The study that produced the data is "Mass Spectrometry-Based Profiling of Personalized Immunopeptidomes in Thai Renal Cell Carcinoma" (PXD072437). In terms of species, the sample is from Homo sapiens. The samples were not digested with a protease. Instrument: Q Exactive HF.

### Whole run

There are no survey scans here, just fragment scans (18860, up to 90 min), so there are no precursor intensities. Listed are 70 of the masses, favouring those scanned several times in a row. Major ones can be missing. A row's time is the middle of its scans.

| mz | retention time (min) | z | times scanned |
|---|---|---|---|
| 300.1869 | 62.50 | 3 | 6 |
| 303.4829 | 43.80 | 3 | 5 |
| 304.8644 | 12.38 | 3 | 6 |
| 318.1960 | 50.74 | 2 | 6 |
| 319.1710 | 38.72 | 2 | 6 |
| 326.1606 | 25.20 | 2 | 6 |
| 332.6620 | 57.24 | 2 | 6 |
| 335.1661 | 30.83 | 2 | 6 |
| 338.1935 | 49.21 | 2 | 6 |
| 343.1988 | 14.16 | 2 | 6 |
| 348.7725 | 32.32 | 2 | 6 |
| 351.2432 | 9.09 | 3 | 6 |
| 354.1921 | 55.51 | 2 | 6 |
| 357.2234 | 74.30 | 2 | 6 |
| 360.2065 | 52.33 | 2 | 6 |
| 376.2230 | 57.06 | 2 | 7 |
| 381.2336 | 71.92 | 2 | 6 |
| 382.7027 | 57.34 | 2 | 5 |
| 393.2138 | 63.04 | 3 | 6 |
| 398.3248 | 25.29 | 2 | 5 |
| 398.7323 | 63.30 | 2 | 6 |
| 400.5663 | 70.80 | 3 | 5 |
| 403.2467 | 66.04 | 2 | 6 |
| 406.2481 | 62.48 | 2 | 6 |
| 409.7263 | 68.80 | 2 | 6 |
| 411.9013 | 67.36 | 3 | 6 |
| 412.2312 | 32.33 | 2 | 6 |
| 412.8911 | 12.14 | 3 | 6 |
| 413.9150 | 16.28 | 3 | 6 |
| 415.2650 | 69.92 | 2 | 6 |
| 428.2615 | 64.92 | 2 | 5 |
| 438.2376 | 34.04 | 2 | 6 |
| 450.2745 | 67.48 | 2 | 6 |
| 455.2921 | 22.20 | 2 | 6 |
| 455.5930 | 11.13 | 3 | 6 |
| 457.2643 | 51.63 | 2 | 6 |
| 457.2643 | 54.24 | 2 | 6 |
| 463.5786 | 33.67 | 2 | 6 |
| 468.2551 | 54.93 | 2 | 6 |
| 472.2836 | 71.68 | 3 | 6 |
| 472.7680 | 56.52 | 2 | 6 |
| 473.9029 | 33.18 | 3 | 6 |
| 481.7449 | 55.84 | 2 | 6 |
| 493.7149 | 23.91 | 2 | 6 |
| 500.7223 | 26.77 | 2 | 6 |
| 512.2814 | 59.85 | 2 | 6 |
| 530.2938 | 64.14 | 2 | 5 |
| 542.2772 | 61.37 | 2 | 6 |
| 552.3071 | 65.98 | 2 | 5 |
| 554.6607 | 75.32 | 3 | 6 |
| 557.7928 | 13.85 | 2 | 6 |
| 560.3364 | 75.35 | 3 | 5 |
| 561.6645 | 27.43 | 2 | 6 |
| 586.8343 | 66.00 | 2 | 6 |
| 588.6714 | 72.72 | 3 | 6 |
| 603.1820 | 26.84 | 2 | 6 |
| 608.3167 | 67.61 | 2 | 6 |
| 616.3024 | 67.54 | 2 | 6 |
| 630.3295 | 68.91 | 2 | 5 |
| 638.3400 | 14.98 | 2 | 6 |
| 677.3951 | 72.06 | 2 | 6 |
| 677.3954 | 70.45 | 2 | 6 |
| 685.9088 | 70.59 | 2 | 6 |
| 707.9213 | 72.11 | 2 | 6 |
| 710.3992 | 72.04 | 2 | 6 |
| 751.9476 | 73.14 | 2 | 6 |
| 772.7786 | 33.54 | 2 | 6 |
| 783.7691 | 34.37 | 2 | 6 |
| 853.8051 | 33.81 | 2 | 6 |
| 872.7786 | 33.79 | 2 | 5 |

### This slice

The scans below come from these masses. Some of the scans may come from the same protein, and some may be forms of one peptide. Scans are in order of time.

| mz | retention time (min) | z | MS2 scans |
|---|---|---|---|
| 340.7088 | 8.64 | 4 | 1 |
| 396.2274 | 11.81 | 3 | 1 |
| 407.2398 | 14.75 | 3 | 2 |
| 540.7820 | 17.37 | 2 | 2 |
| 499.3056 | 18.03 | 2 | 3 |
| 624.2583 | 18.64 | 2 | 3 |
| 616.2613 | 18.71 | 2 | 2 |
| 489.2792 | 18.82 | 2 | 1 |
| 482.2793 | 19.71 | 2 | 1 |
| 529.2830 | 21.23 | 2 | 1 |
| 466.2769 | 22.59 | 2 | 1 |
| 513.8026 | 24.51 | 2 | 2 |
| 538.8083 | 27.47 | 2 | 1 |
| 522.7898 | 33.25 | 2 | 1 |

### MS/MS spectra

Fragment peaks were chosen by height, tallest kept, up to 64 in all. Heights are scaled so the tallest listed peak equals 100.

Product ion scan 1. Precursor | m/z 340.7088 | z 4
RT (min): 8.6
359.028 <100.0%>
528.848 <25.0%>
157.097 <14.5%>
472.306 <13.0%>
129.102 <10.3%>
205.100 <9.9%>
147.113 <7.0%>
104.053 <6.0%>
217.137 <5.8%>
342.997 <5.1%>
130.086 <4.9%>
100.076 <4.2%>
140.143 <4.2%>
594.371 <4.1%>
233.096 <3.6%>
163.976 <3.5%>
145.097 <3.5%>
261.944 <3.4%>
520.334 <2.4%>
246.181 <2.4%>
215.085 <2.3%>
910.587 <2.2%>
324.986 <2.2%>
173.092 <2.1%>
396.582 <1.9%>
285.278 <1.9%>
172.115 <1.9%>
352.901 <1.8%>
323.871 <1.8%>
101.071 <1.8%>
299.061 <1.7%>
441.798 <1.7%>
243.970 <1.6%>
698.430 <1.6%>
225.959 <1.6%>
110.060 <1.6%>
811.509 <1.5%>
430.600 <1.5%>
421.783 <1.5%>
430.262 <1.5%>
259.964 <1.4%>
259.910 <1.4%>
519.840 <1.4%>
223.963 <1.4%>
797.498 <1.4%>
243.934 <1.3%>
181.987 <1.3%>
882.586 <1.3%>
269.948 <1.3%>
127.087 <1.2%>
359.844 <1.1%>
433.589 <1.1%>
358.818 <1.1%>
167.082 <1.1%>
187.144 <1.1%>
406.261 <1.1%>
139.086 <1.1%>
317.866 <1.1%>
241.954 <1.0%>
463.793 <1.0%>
Best match: ATMITKRLAQVK - 0.99
Protein: ER membrane protein complex subunit 1 (EMC1, Q8N766)
Annotation: 147.113 is y1, 246.181 is y2, 421.783 is y7++, 472.306 is y8++, 528.848 is y9++, 352.901 is y9+++, 594.371 is y10++, 396.582 is y10+++, 430.262 is y11+++, 173.092 is b2, 129.102 is y1-H2O, 130.086 is y1-NH3, 463.793 is y8-NH3++, 519.840 is y9-H2O++, 520.334 is y9-NH3++, 145.097 is a2, 101.071 is imm. Q, 104.053 is imm. M, 430.600 is y11+++ 13C

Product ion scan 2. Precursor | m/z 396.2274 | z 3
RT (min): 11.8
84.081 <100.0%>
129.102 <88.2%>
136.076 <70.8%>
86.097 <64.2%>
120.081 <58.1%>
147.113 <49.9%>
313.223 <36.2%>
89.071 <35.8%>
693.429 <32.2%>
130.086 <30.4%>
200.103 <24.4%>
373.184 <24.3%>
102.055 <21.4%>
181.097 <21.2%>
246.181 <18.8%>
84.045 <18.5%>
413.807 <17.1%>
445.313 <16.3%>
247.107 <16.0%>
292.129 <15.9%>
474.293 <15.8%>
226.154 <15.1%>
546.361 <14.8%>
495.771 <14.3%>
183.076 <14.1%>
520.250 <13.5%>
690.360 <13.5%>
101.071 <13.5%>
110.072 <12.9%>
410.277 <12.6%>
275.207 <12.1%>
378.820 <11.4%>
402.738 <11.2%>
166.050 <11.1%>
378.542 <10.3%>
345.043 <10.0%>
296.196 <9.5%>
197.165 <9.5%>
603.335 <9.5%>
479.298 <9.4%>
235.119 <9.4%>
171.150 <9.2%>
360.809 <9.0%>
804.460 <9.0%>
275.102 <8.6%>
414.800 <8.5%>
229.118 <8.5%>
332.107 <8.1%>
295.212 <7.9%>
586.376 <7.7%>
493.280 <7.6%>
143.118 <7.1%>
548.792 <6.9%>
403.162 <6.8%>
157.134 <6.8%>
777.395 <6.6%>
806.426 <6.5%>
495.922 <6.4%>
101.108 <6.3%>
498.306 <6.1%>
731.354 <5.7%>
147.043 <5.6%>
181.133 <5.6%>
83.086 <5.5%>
Best match: KALPSSEDLVK - 0.99
Protein: Dynamin-like GTPase OPA1, mitochondrial (OPA1, O60313)
Annotation: 147.113 is y1, 246.181 is y2, 474.293 is y4, 603.335 is y5, 690.360 is y6, 777.395 is y7, 313.223 is b3, 410.277 is b4, 129.102 is y1-H2O, 130.086 is y1-NH3, 295.212 is b3-H2O, 296.196 is b3-NH3, 479.298 is b5-H2O, 101.108 is a1, 332.107 is internal SED, 84.045 is imm. E-H2O, 84.081 is imm. K-NH3, 86.097 is imm. L/I, 102.055 is imm. E

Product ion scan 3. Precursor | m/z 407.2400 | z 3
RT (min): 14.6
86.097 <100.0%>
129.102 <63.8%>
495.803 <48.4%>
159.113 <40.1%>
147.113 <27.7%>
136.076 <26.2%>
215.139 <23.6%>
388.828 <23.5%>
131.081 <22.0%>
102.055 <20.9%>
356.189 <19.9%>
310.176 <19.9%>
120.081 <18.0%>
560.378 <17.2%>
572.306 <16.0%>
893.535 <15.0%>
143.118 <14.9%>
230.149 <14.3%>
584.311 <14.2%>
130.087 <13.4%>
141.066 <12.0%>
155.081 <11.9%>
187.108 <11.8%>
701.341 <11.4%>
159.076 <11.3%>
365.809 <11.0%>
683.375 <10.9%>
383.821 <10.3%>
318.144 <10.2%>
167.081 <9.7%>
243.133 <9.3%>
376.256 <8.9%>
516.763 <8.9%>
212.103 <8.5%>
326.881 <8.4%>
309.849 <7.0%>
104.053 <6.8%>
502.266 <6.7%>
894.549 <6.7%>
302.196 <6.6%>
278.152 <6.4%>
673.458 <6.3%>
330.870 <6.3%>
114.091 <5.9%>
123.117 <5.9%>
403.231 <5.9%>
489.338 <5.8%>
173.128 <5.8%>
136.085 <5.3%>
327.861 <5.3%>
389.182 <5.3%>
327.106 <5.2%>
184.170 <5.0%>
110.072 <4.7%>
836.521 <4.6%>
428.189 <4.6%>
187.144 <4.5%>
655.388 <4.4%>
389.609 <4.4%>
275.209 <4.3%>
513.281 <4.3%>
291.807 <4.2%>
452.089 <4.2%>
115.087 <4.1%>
Best match: ASAPGYLAITKK - 0.99
Protein: Carboxypeptidase E (CPE, P16870)
Annotation: 147.113 is y1, 275.209 is y2, 376.256 is y3, 489.338 is y4, 560.378 is y5, 673.458 is y6, 836.521 is y7, 893.535 is y8, 495.803 is y9++, 330.870 is y9+++, 159.076 is b2, 129.102 is y1-H2O, 130.087 is y1-NH3, 141.066 is b2-H2O, 212.103 is b3-H2O, 131.081 is a2, 318.144 is internal PGY, 389.182 is internal APGY, 502.266 is internal PGYLA, 86.097 is imm. L/I, 136.076 is imm. Y

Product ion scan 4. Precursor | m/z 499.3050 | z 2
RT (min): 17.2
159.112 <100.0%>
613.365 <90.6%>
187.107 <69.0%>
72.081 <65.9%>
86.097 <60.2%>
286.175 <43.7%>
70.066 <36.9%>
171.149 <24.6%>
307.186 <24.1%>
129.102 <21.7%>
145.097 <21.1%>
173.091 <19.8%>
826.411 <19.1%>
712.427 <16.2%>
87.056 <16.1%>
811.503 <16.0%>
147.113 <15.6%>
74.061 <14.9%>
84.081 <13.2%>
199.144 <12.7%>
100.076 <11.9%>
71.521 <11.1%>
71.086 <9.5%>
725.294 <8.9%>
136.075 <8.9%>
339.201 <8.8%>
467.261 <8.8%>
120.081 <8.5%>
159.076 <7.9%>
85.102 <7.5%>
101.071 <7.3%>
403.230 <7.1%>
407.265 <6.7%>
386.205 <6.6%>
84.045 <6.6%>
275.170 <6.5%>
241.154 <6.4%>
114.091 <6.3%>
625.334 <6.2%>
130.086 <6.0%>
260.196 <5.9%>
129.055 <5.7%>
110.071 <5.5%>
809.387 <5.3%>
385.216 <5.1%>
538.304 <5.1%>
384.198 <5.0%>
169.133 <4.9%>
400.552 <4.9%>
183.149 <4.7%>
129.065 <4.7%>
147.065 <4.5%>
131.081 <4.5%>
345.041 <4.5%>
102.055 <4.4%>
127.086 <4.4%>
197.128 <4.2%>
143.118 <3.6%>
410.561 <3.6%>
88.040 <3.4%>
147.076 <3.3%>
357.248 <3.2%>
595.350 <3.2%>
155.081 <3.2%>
Best match: SVVVPLQQK - 0.99
Protein: Tectonic-1 (TCTN1, Q2MV58)
Annotation: 147.113 is y1, 275.170 is y2, 403.230 is y3, 613.365 is y5, 307.186 is y5++, 712.427 is y6, 811.503 is y7, 187.107 is b2, 286.175 is b3, 129.102 is y1-H2O, 130.086 is y1-NH3, 385.216 is y3-H2O, 386.205 is y3-NH3, 159.112 is a2, 169.133 is internal VP-CO, 171.149 is internal VV-CO, 197.128 is internal VP, 199.144 is internal VV, 339.201 is internal PLQ, 467.261 is internal PLQQ, 70.066 is imm. P, 72.081 is imm. V, 84.045 is imm. Q-NH3, 84.081 is imm. K-NH3, 86.097 is imm. L/I, 101.071 is imm. Q

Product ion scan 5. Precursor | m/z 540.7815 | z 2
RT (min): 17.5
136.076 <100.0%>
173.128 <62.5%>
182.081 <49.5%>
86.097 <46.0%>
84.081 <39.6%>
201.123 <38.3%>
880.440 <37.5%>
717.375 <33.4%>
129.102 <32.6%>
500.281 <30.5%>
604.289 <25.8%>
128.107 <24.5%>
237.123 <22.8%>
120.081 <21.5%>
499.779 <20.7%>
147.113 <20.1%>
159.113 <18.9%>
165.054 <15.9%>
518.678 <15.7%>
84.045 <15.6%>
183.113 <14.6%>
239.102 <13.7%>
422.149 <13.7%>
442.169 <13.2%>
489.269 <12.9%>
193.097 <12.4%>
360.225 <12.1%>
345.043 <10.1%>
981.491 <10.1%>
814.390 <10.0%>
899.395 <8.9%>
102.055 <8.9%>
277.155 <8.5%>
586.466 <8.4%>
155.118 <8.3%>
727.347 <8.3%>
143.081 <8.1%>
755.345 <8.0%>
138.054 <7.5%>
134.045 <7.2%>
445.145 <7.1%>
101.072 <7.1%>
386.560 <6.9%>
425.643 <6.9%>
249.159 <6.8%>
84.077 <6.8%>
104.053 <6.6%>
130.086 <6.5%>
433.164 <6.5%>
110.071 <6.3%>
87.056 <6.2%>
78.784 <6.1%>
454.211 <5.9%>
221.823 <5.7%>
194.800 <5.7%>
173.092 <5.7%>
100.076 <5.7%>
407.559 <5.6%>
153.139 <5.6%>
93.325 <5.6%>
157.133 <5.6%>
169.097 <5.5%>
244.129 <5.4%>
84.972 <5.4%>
Best match: VTYLDENVK - 0.99
Protein: Solute carrier organic anion transporter family member 4A1 (SLCO4A1, Q96BD0)
Annotation: 147.113 is y1, 360.225 is y3, 489.269 is y4, 604.289 is y5, 717.375 is y6, 880.440 is y7, 981.491 is y8, 201.123 is b2, 129.102 is y1-H2O, 130.086 is y1-NH3, 183.113 is b2-H2O, 173.128 is a2, 249.159 is internal YL-CO, 277.155 is internal YL, 84.045 is imm. E-H2O, 84.081 is imm. K-NH3, 86.097 is imm. L/I, 87.056 is imm. N, 102.055 is imm. E, 136.076 is imm. Y

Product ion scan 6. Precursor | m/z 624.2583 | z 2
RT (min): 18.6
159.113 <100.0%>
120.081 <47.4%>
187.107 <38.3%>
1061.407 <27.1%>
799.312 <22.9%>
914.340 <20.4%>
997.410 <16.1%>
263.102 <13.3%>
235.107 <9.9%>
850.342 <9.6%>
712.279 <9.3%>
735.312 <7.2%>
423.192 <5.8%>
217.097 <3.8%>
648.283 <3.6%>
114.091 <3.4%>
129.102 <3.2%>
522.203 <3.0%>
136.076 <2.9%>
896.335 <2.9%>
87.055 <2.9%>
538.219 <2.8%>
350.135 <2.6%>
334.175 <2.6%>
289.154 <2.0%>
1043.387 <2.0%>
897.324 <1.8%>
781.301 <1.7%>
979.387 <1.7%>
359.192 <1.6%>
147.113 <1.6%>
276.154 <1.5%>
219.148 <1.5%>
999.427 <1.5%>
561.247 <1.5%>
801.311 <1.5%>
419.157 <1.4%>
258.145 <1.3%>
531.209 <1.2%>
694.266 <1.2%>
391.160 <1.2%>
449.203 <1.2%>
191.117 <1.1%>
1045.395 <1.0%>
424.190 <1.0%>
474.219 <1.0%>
Best match: SVFDSSSDM[+15.9949]EK - 0.99
Protein: Beta/gamma crystallin domain-containing protein 1 (CRYBG1, Q9Y4K1)
Annotation: 147.113 is y1, 276.154 is y2, 423.192 is y3, 538.219 is y4, 712.279 is y6, 799.312 is y7, 914.340 is y8, 1061.407 is y9, 531.209 is y9++, 187.107 is b2, 334.175 is b3, 449.203 is b4, 129.102 is y1-H2O, 258.145 is y2-H2O, 359.192 is y3-CH4SO, 474.219 is y4-CH4SO, 561.247 is y5-CH4SO, 648.283 is y6-CH4SO, 694.266 is y6-H2O, 735.312 is y7-CH4SO, 781.301 is y7-H2O, 391.160 is y7-H2O++, 850.342 is y8-CH4SO, 896.335 is y8-H2O, 997.410 is y9-CH4SO, 1043.387 is y9-H2O, 522.203 is y9-H2O++, 159.113 is a2, 235.107 is internal FD-CO, 263.102 is internal FD, 350.135 is internal FDS, 120.081 is imm. F

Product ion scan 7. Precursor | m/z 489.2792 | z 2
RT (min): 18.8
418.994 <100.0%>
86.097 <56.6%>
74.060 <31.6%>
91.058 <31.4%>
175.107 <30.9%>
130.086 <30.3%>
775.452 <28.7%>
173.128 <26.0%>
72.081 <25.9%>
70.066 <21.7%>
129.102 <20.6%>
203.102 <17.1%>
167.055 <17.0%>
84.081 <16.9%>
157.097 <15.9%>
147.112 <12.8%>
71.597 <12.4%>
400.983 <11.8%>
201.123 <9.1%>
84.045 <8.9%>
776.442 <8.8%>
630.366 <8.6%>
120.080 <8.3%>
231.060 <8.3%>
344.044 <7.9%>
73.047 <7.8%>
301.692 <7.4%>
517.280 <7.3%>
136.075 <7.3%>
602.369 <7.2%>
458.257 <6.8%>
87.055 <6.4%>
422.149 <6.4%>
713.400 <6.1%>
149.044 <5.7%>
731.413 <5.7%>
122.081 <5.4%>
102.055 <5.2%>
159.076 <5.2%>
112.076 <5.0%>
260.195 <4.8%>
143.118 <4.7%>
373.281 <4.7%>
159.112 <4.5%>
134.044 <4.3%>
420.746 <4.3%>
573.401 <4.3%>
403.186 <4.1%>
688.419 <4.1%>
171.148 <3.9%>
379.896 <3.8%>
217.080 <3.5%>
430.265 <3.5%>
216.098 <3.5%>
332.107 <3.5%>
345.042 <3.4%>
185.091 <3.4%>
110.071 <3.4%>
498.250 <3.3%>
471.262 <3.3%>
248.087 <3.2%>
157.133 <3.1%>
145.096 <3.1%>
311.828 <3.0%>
Best match: TTSDSILLK - 0.99
Protein: Target of Nesh-SH3 (ABI3BP, Q7Z7G0)
Annotation: 147.112 is y1, 260.195 is y2, 373.281 is y3, 573.401 is y5, 688.419 is y6, 775.452 is y7, 203.102 is b2, 129.102 is y1-H2O, 130.086 is y1-NH3, 185.091 is b2-H2O, 74.060 is a1, 175.107 is a2, 84.081 is imm. K-NH3, 86.097 is imm. L/I

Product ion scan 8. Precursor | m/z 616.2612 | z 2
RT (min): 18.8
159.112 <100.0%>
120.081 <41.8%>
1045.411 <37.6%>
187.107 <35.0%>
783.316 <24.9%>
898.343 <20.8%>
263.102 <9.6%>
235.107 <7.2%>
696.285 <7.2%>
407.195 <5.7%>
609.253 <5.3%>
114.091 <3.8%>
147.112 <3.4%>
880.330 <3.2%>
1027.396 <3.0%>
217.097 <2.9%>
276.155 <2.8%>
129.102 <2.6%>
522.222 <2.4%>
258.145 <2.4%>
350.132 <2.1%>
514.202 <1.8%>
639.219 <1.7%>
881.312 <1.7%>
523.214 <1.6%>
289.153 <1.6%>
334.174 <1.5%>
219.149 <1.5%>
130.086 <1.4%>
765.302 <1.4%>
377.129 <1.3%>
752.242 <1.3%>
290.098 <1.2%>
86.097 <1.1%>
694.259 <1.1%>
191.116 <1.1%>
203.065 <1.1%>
Against scan 6, the neutral mass is about 15.99 Da lighter. Shared peaks include that scan's b2, b3, y1 and y2. Moved by the same mass: scan 6's y3 to 407.195, y4 to 522.222, y6 to 696.285, y7 to 783.316, y8 to 898.343.
Best match: SVFDSSSDMEK - 0.99
Protein: Beta/gamma crystallin domain-containing protein 1 (CRYBG1, Q9Y4K1)
Annotation: 147.112 is y1, 276.155 is y2, 407.195 is y3, 522.222 is y4, 609.253 is y5, 696.285 is y6, 783.316 is y7, 898.343 is y8, 1045.411 is y9, 523.214 is y9++, 187.107 is b2, 334.174 is b3, 129.102 is y1-H2O, 130.086 is y1-NH3, 258.145 is y2-H2O, 765.302 is y7-H2O, 880.330 is y8-H2O, 881.312 is y8-NH3, 1027.396 is y9-H2O, 514.202 is y9-H2O++, 159.112 is a2, 203.065 is internal DS, 235.107 is internal FD-CO, 263.102 is internal FD, 290.098 is internal DSS, 350.132 is internal FDS, 377.129 is internal DSSS, 120.081 is imm. F

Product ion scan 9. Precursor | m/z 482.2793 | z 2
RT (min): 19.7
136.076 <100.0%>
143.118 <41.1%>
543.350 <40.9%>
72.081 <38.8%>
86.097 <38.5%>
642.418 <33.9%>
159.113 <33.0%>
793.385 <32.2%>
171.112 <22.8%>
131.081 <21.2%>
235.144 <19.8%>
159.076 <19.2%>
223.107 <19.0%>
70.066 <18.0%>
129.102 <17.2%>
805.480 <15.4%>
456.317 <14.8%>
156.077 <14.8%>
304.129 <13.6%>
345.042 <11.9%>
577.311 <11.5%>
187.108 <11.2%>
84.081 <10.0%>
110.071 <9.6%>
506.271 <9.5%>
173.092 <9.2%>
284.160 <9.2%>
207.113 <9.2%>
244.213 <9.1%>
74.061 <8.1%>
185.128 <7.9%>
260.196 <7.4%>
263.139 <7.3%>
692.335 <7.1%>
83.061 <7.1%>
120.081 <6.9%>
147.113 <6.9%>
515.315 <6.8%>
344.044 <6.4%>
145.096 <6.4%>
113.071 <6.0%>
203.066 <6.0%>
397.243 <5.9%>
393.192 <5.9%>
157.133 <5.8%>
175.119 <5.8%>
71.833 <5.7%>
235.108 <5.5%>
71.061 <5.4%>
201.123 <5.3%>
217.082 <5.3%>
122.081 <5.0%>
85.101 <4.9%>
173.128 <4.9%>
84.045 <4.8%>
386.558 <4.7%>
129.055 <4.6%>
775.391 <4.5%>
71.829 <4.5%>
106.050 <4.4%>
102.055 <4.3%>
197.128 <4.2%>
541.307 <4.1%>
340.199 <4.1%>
Best match: ASYVSPVLK - 0.99
Protein: Proprotein convertase subtilisin/kexin type 7 (PCSK7, Q16549)
Annotation: 147.113 is y1, 260.196 is y2, 456.317 is y4, 543.350 is y5, 642.418 is y6, 805.480 is y7, 159.076 is b2, 129.102 is y1-H2O, 304.129 is b3-H2O, 131.081 is a2, 159.113 is internal VS-CO, 187.108 is internal VS, 197.128 is internal PV, 235.144 is internal YV-CO, 263.139 is internal YV, 284.160 is internal VSP, 397.243 is internal SPVL, 70.066 is imm. P, 72.081 is imm. V, 84.081 is imm. K-NH3, 86.097 is imm. L/I, 136.076 is imm. Y

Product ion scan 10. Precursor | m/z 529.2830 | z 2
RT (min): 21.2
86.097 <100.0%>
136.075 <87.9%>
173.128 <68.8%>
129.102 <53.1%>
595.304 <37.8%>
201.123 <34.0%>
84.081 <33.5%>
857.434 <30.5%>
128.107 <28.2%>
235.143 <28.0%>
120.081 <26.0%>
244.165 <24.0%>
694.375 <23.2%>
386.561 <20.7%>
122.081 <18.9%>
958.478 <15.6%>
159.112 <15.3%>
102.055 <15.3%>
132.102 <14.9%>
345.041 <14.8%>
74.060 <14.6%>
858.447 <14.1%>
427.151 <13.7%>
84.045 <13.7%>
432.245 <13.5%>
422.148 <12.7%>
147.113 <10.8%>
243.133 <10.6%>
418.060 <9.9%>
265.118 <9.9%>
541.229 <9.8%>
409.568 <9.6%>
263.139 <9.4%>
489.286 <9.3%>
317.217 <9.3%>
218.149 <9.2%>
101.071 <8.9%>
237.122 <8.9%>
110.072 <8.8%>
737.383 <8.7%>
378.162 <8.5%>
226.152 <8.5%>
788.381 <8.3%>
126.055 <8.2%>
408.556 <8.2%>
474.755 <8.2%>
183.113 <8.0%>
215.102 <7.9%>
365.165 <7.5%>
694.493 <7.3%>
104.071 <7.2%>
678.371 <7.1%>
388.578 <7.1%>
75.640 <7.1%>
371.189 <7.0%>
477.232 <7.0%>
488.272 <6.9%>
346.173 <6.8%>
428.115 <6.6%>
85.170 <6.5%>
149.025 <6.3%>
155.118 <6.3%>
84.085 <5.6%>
Best match: VTYVYDVAK - 0.99
Protein: Serine/threonine-protein kinase Nek7 (NEK7, Q8TDX7)
Annotation: 147.113 is y1, 218.149 is y2, 317.217 is y3, 432.245 is y4, 595.304 is y5, 694.375 is y6, 857.434 is y7, 958.478 is y8, 201.123 is b2, 129.102 is y1-H2O, 183.113 is b2-H2O, 346.173 is b3-H2O, 173.128 is a2, 378.162 is internal VYD, 477.232 is internal VYDV, 541.229 is internal YVYD, 74.060 is imm. T, 84.081 is imm. K-NH3, 136.075 is imm. Y

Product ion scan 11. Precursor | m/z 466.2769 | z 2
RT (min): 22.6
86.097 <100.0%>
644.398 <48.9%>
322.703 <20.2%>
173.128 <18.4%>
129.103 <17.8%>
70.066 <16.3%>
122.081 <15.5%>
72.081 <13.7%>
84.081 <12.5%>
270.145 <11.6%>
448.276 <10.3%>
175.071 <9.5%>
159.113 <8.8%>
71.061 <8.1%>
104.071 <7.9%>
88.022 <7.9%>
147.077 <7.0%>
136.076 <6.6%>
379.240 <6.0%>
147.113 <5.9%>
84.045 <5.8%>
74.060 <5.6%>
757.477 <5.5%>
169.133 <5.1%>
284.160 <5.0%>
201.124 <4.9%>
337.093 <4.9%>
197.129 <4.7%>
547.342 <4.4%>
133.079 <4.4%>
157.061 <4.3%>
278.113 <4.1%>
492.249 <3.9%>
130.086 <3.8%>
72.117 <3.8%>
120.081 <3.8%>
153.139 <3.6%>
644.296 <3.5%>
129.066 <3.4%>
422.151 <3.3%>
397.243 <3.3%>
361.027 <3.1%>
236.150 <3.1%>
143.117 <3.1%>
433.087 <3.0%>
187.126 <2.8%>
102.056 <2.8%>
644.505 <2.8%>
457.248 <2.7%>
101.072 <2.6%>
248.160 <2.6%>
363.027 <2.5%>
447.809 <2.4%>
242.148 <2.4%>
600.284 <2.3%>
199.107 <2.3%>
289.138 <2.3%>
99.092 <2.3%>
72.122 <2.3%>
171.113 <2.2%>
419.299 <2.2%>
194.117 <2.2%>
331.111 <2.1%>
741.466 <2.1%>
Best match: SSLPVSLTK - 0.99
Protein: Transmembrane protein 45A (TMEM45A, Q9NWC5)
Annotation: 147.113 is y1, 248.160 is y2, 448.276 is y4, 547.342 is y5, 644.398 is y6, 322.703 is y6++, 757.477 is y7, 379.240 is y7++, 175.071 is b2, 129.103 is y1-H2O, 130.086 is y1-NH3, 157.061 is b2-H2O, 270.145 is b3-H2O, 147.077 is a2, 169.133 is internal PV-CO, 173.128 is internal SL-CO, 197.129 is internal PV, 201.124 is internal SL, 284.160 is internal PVS, 397.243 is internal SLPV, 70.066 is imm. P, 72.081 is imm. V, 74.060 is imm. T, 84.081 is imm. K-NH3, 86.097 is imm. L/I

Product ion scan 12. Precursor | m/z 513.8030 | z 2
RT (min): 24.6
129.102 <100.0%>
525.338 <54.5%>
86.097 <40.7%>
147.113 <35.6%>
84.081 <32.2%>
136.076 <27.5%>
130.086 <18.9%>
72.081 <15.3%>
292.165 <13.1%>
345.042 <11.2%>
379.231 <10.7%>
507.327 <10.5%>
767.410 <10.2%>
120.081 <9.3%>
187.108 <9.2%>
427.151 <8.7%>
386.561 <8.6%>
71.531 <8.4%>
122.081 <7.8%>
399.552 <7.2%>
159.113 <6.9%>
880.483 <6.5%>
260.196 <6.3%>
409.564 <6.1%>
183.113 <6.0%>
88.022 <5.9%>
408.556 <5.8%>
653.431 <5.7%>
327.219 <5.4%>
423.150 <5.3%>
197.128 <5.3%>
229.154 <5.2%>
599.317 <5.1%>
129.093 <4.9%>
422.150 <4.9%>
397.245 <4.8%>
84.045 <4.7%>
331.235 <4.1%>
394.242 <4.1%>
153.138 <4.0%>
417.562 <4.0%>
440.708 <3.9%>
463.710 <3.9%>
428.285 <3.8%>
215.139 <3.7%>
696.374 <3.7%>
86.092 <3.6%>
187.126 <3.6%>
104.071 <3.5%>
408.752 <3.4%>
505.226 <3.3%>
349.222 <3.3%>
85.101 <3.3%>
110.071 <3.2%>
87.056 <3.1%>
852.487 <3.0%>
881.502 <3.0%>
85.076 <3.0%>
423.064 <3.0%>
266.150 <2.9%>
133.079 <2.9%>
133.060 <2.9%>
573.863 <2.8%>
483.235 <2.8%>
Best match: [-17.0265]-QVYKPPALK - 0.99
Protein: Zinc finger C2HC domain-containing protein 1A (ZC2HC1A, Q96GY0)
Annotation: 147.113 is y1, 260.196 is y2, 331.235 is y3, 428.285 is y4, 525.338 is y5, 653.431 is y6, 327.219 is y6++, 408.752 is y7++, 599.317 is b5, 696.374 is b6, 767.410 is b7, 880.483 is b8, 129.102 is y1-H2O, 130.086 is y1-NH3, 84.045 is a1, 183.113 is a2, 266.150 is internal PPA, 292.165 is internal YK, 379.231 is internal PPAL, 394.242 is internal KPPA, 72.081 is imm. V, 84.081 is imm. K-NH3, 86.097 is imm. L/I, 136.076 is imm. Y

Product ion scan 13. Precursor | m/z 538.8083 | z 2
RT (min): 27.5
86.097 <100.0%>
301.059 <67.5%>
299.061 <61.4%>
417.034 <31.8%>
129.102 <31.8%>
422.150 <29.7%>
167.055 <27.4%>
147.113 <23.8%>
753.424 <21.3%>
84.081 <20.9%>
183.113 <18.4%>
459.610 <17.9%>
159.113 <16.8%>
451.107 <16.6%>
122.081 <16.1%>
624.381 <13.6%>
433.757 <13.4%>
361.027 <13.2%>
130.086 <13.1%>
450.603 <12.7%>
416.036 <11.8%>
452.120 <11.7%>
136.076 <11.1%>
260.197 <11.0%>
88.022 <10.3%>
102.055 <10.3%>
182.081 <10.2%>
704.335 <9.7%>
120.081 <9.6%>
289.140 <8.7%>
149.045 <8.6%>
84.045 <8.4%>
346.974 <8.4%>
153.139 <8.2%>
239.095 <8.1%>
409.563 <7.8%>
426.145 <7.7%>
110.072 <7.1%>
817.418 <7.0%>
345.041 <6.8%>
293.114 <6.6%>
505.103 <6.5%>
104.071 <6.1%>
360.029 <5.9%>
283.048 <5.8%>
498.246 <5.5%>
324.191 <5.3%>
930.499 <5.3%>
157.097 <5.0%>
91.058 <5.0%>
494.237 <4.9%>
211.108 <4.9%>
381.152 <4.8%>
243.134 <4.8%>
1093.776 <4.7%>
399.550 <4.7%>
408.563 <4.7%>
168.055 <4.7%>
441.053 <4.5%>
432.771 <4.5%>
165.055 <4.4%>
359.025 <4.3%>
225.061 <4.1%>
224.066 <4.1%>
Best match: [-17.0265]-QVIENHILK - 0.99
Protein: DNA-binding protein RFXANK (RFXANK, O14593)
Annotation: 147.113 is y1, 260.197 is y2, 624.381 is y5, 753.424 is y6, 433.757 is y7++, 211.108 is b2, 324.191 is b3, 704.335 is b6, 817.418 is b7, 930.499 is b8, 129.102 is y1-H2O, 130.086 is y1-NH3, 84.045 is a1, 183.113 is a2, 381.152 is internal ENH, 494.237 is internal IENH, 84.081 is imm. K-NH3, 86.097 is imm. L/I, 102.055 is imm. E, 110.072 is imm. H

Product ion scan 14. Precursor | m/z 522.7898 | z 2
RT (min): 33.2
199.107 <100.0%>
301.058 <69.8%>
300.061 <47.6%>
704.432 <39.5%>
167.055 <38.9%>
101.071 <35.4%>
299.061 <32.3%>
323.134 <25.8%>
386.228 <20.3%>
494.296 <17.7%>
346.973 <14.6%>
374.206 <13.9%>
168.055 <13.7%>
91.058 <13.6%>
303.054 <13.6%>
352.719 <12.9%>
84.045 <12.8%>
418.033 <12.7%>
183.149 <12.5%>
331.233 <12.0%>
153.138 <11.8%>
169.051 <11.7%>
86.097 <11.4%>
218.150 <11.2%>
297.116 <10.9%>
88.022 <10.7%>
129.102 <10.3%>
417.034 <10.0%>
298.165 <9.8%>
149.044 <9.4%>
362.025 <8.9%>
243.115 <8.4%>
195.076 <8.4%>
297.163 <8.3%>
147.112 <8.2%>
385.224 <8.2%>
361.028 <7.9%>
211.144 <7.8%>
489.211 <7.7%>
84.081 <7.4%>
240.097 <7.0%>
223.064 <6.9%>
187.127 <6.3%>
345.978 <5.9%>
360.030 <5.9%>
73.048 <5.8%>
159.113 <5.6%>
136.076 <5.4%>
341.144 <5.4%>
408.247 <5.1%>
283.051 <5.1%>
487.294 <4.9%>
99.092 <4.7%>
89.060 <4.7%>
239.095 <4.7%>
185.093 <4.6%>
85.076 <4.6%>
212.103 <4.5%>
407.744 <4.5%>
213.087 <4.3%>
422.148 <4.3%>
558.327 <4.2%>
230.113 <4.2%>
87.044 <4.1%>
Best match: [-17.0265]-QTQPIYLAK - 0.99
Protein: Ras GTPase-activating-like protein IQGAP3 (IQGAP3, Q86VI3)
Annotation: 147.112 is y1, 218.150 is y2, 331.233 is y3, 494.296 is y4, 704.432 is y6, 352.719 is y6++, 213.087 is b2, 341.144 is b3, 129.102 is y1-H2O, 195.076 is b2-H2O, 323.134 is b3-H2O, 84.045 is a1, 185.093 is a2, 374.206 is internal PIY, 558.327 is internal PIYLA, 84.081 is imm. K-NH3, 86.097 is imm. L/I, 101.071 is imm. Q, 136.076 is imm. Y

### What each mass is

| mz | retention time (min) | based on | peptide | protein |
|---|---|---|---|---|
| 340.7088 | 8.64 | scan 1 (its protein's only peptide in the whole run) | ATMITKRLAQVK | EMC1 (rests on one peptide) |
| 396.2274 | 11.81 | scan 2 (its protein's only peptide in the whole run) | KALPSSEDLVK | OPA1 (rests on one peptide) |
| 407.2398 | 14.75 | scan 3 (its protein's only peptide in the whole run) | ASAPGYLAITKK | CPE (rests on one peptide) |
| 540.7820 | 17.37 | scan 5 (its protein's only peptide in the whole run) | VTYLDENVK | SLCO4A1 (rests on one peptide) |
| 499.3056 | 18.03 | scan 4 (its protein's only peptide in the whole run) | SVVVPLQQK | TCTN1 (rests on one peptide) |
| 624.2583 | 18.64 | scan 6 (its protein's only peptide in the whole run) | SVFDSSSDM[+15.9949]EK | CRYBG1 (rests on one peptide) |
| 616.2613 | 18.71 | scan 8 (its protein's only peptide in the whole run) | SVFDSSSDMEK | CRYBG1 (rests on one peptide) |
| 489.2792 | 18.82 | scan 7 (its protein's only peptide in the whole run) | TTSDSILLK | ABI3BP (rests on one peptide) |
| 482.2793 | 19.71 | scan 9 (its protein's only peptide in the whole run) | ASYVSPVLK | PCSK7 (rests on one peptide) |
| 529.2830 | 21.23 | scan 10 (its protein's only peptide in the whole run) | VTYVYDVAK | NEK7 (rests on one peptide) |
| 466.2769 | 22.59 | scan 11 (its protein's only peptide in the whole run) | SSLPVSLTK | TMEM45A (rests on one peptide) |
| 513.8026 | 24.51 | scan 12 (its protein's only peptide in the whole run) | [-17.0265]-QVYKPPALK | ZC2HC1A (rests on one peptide) |
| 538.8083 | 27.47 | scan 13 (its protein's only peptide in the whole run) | [-17.0265]-QVIENHILK | RFXANK (rests on one peptide) |
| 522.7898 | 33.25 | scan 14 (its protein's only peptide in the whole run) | [-17.0265]-QTQPIYLAK | IQGAP3 (rests on one peptide) |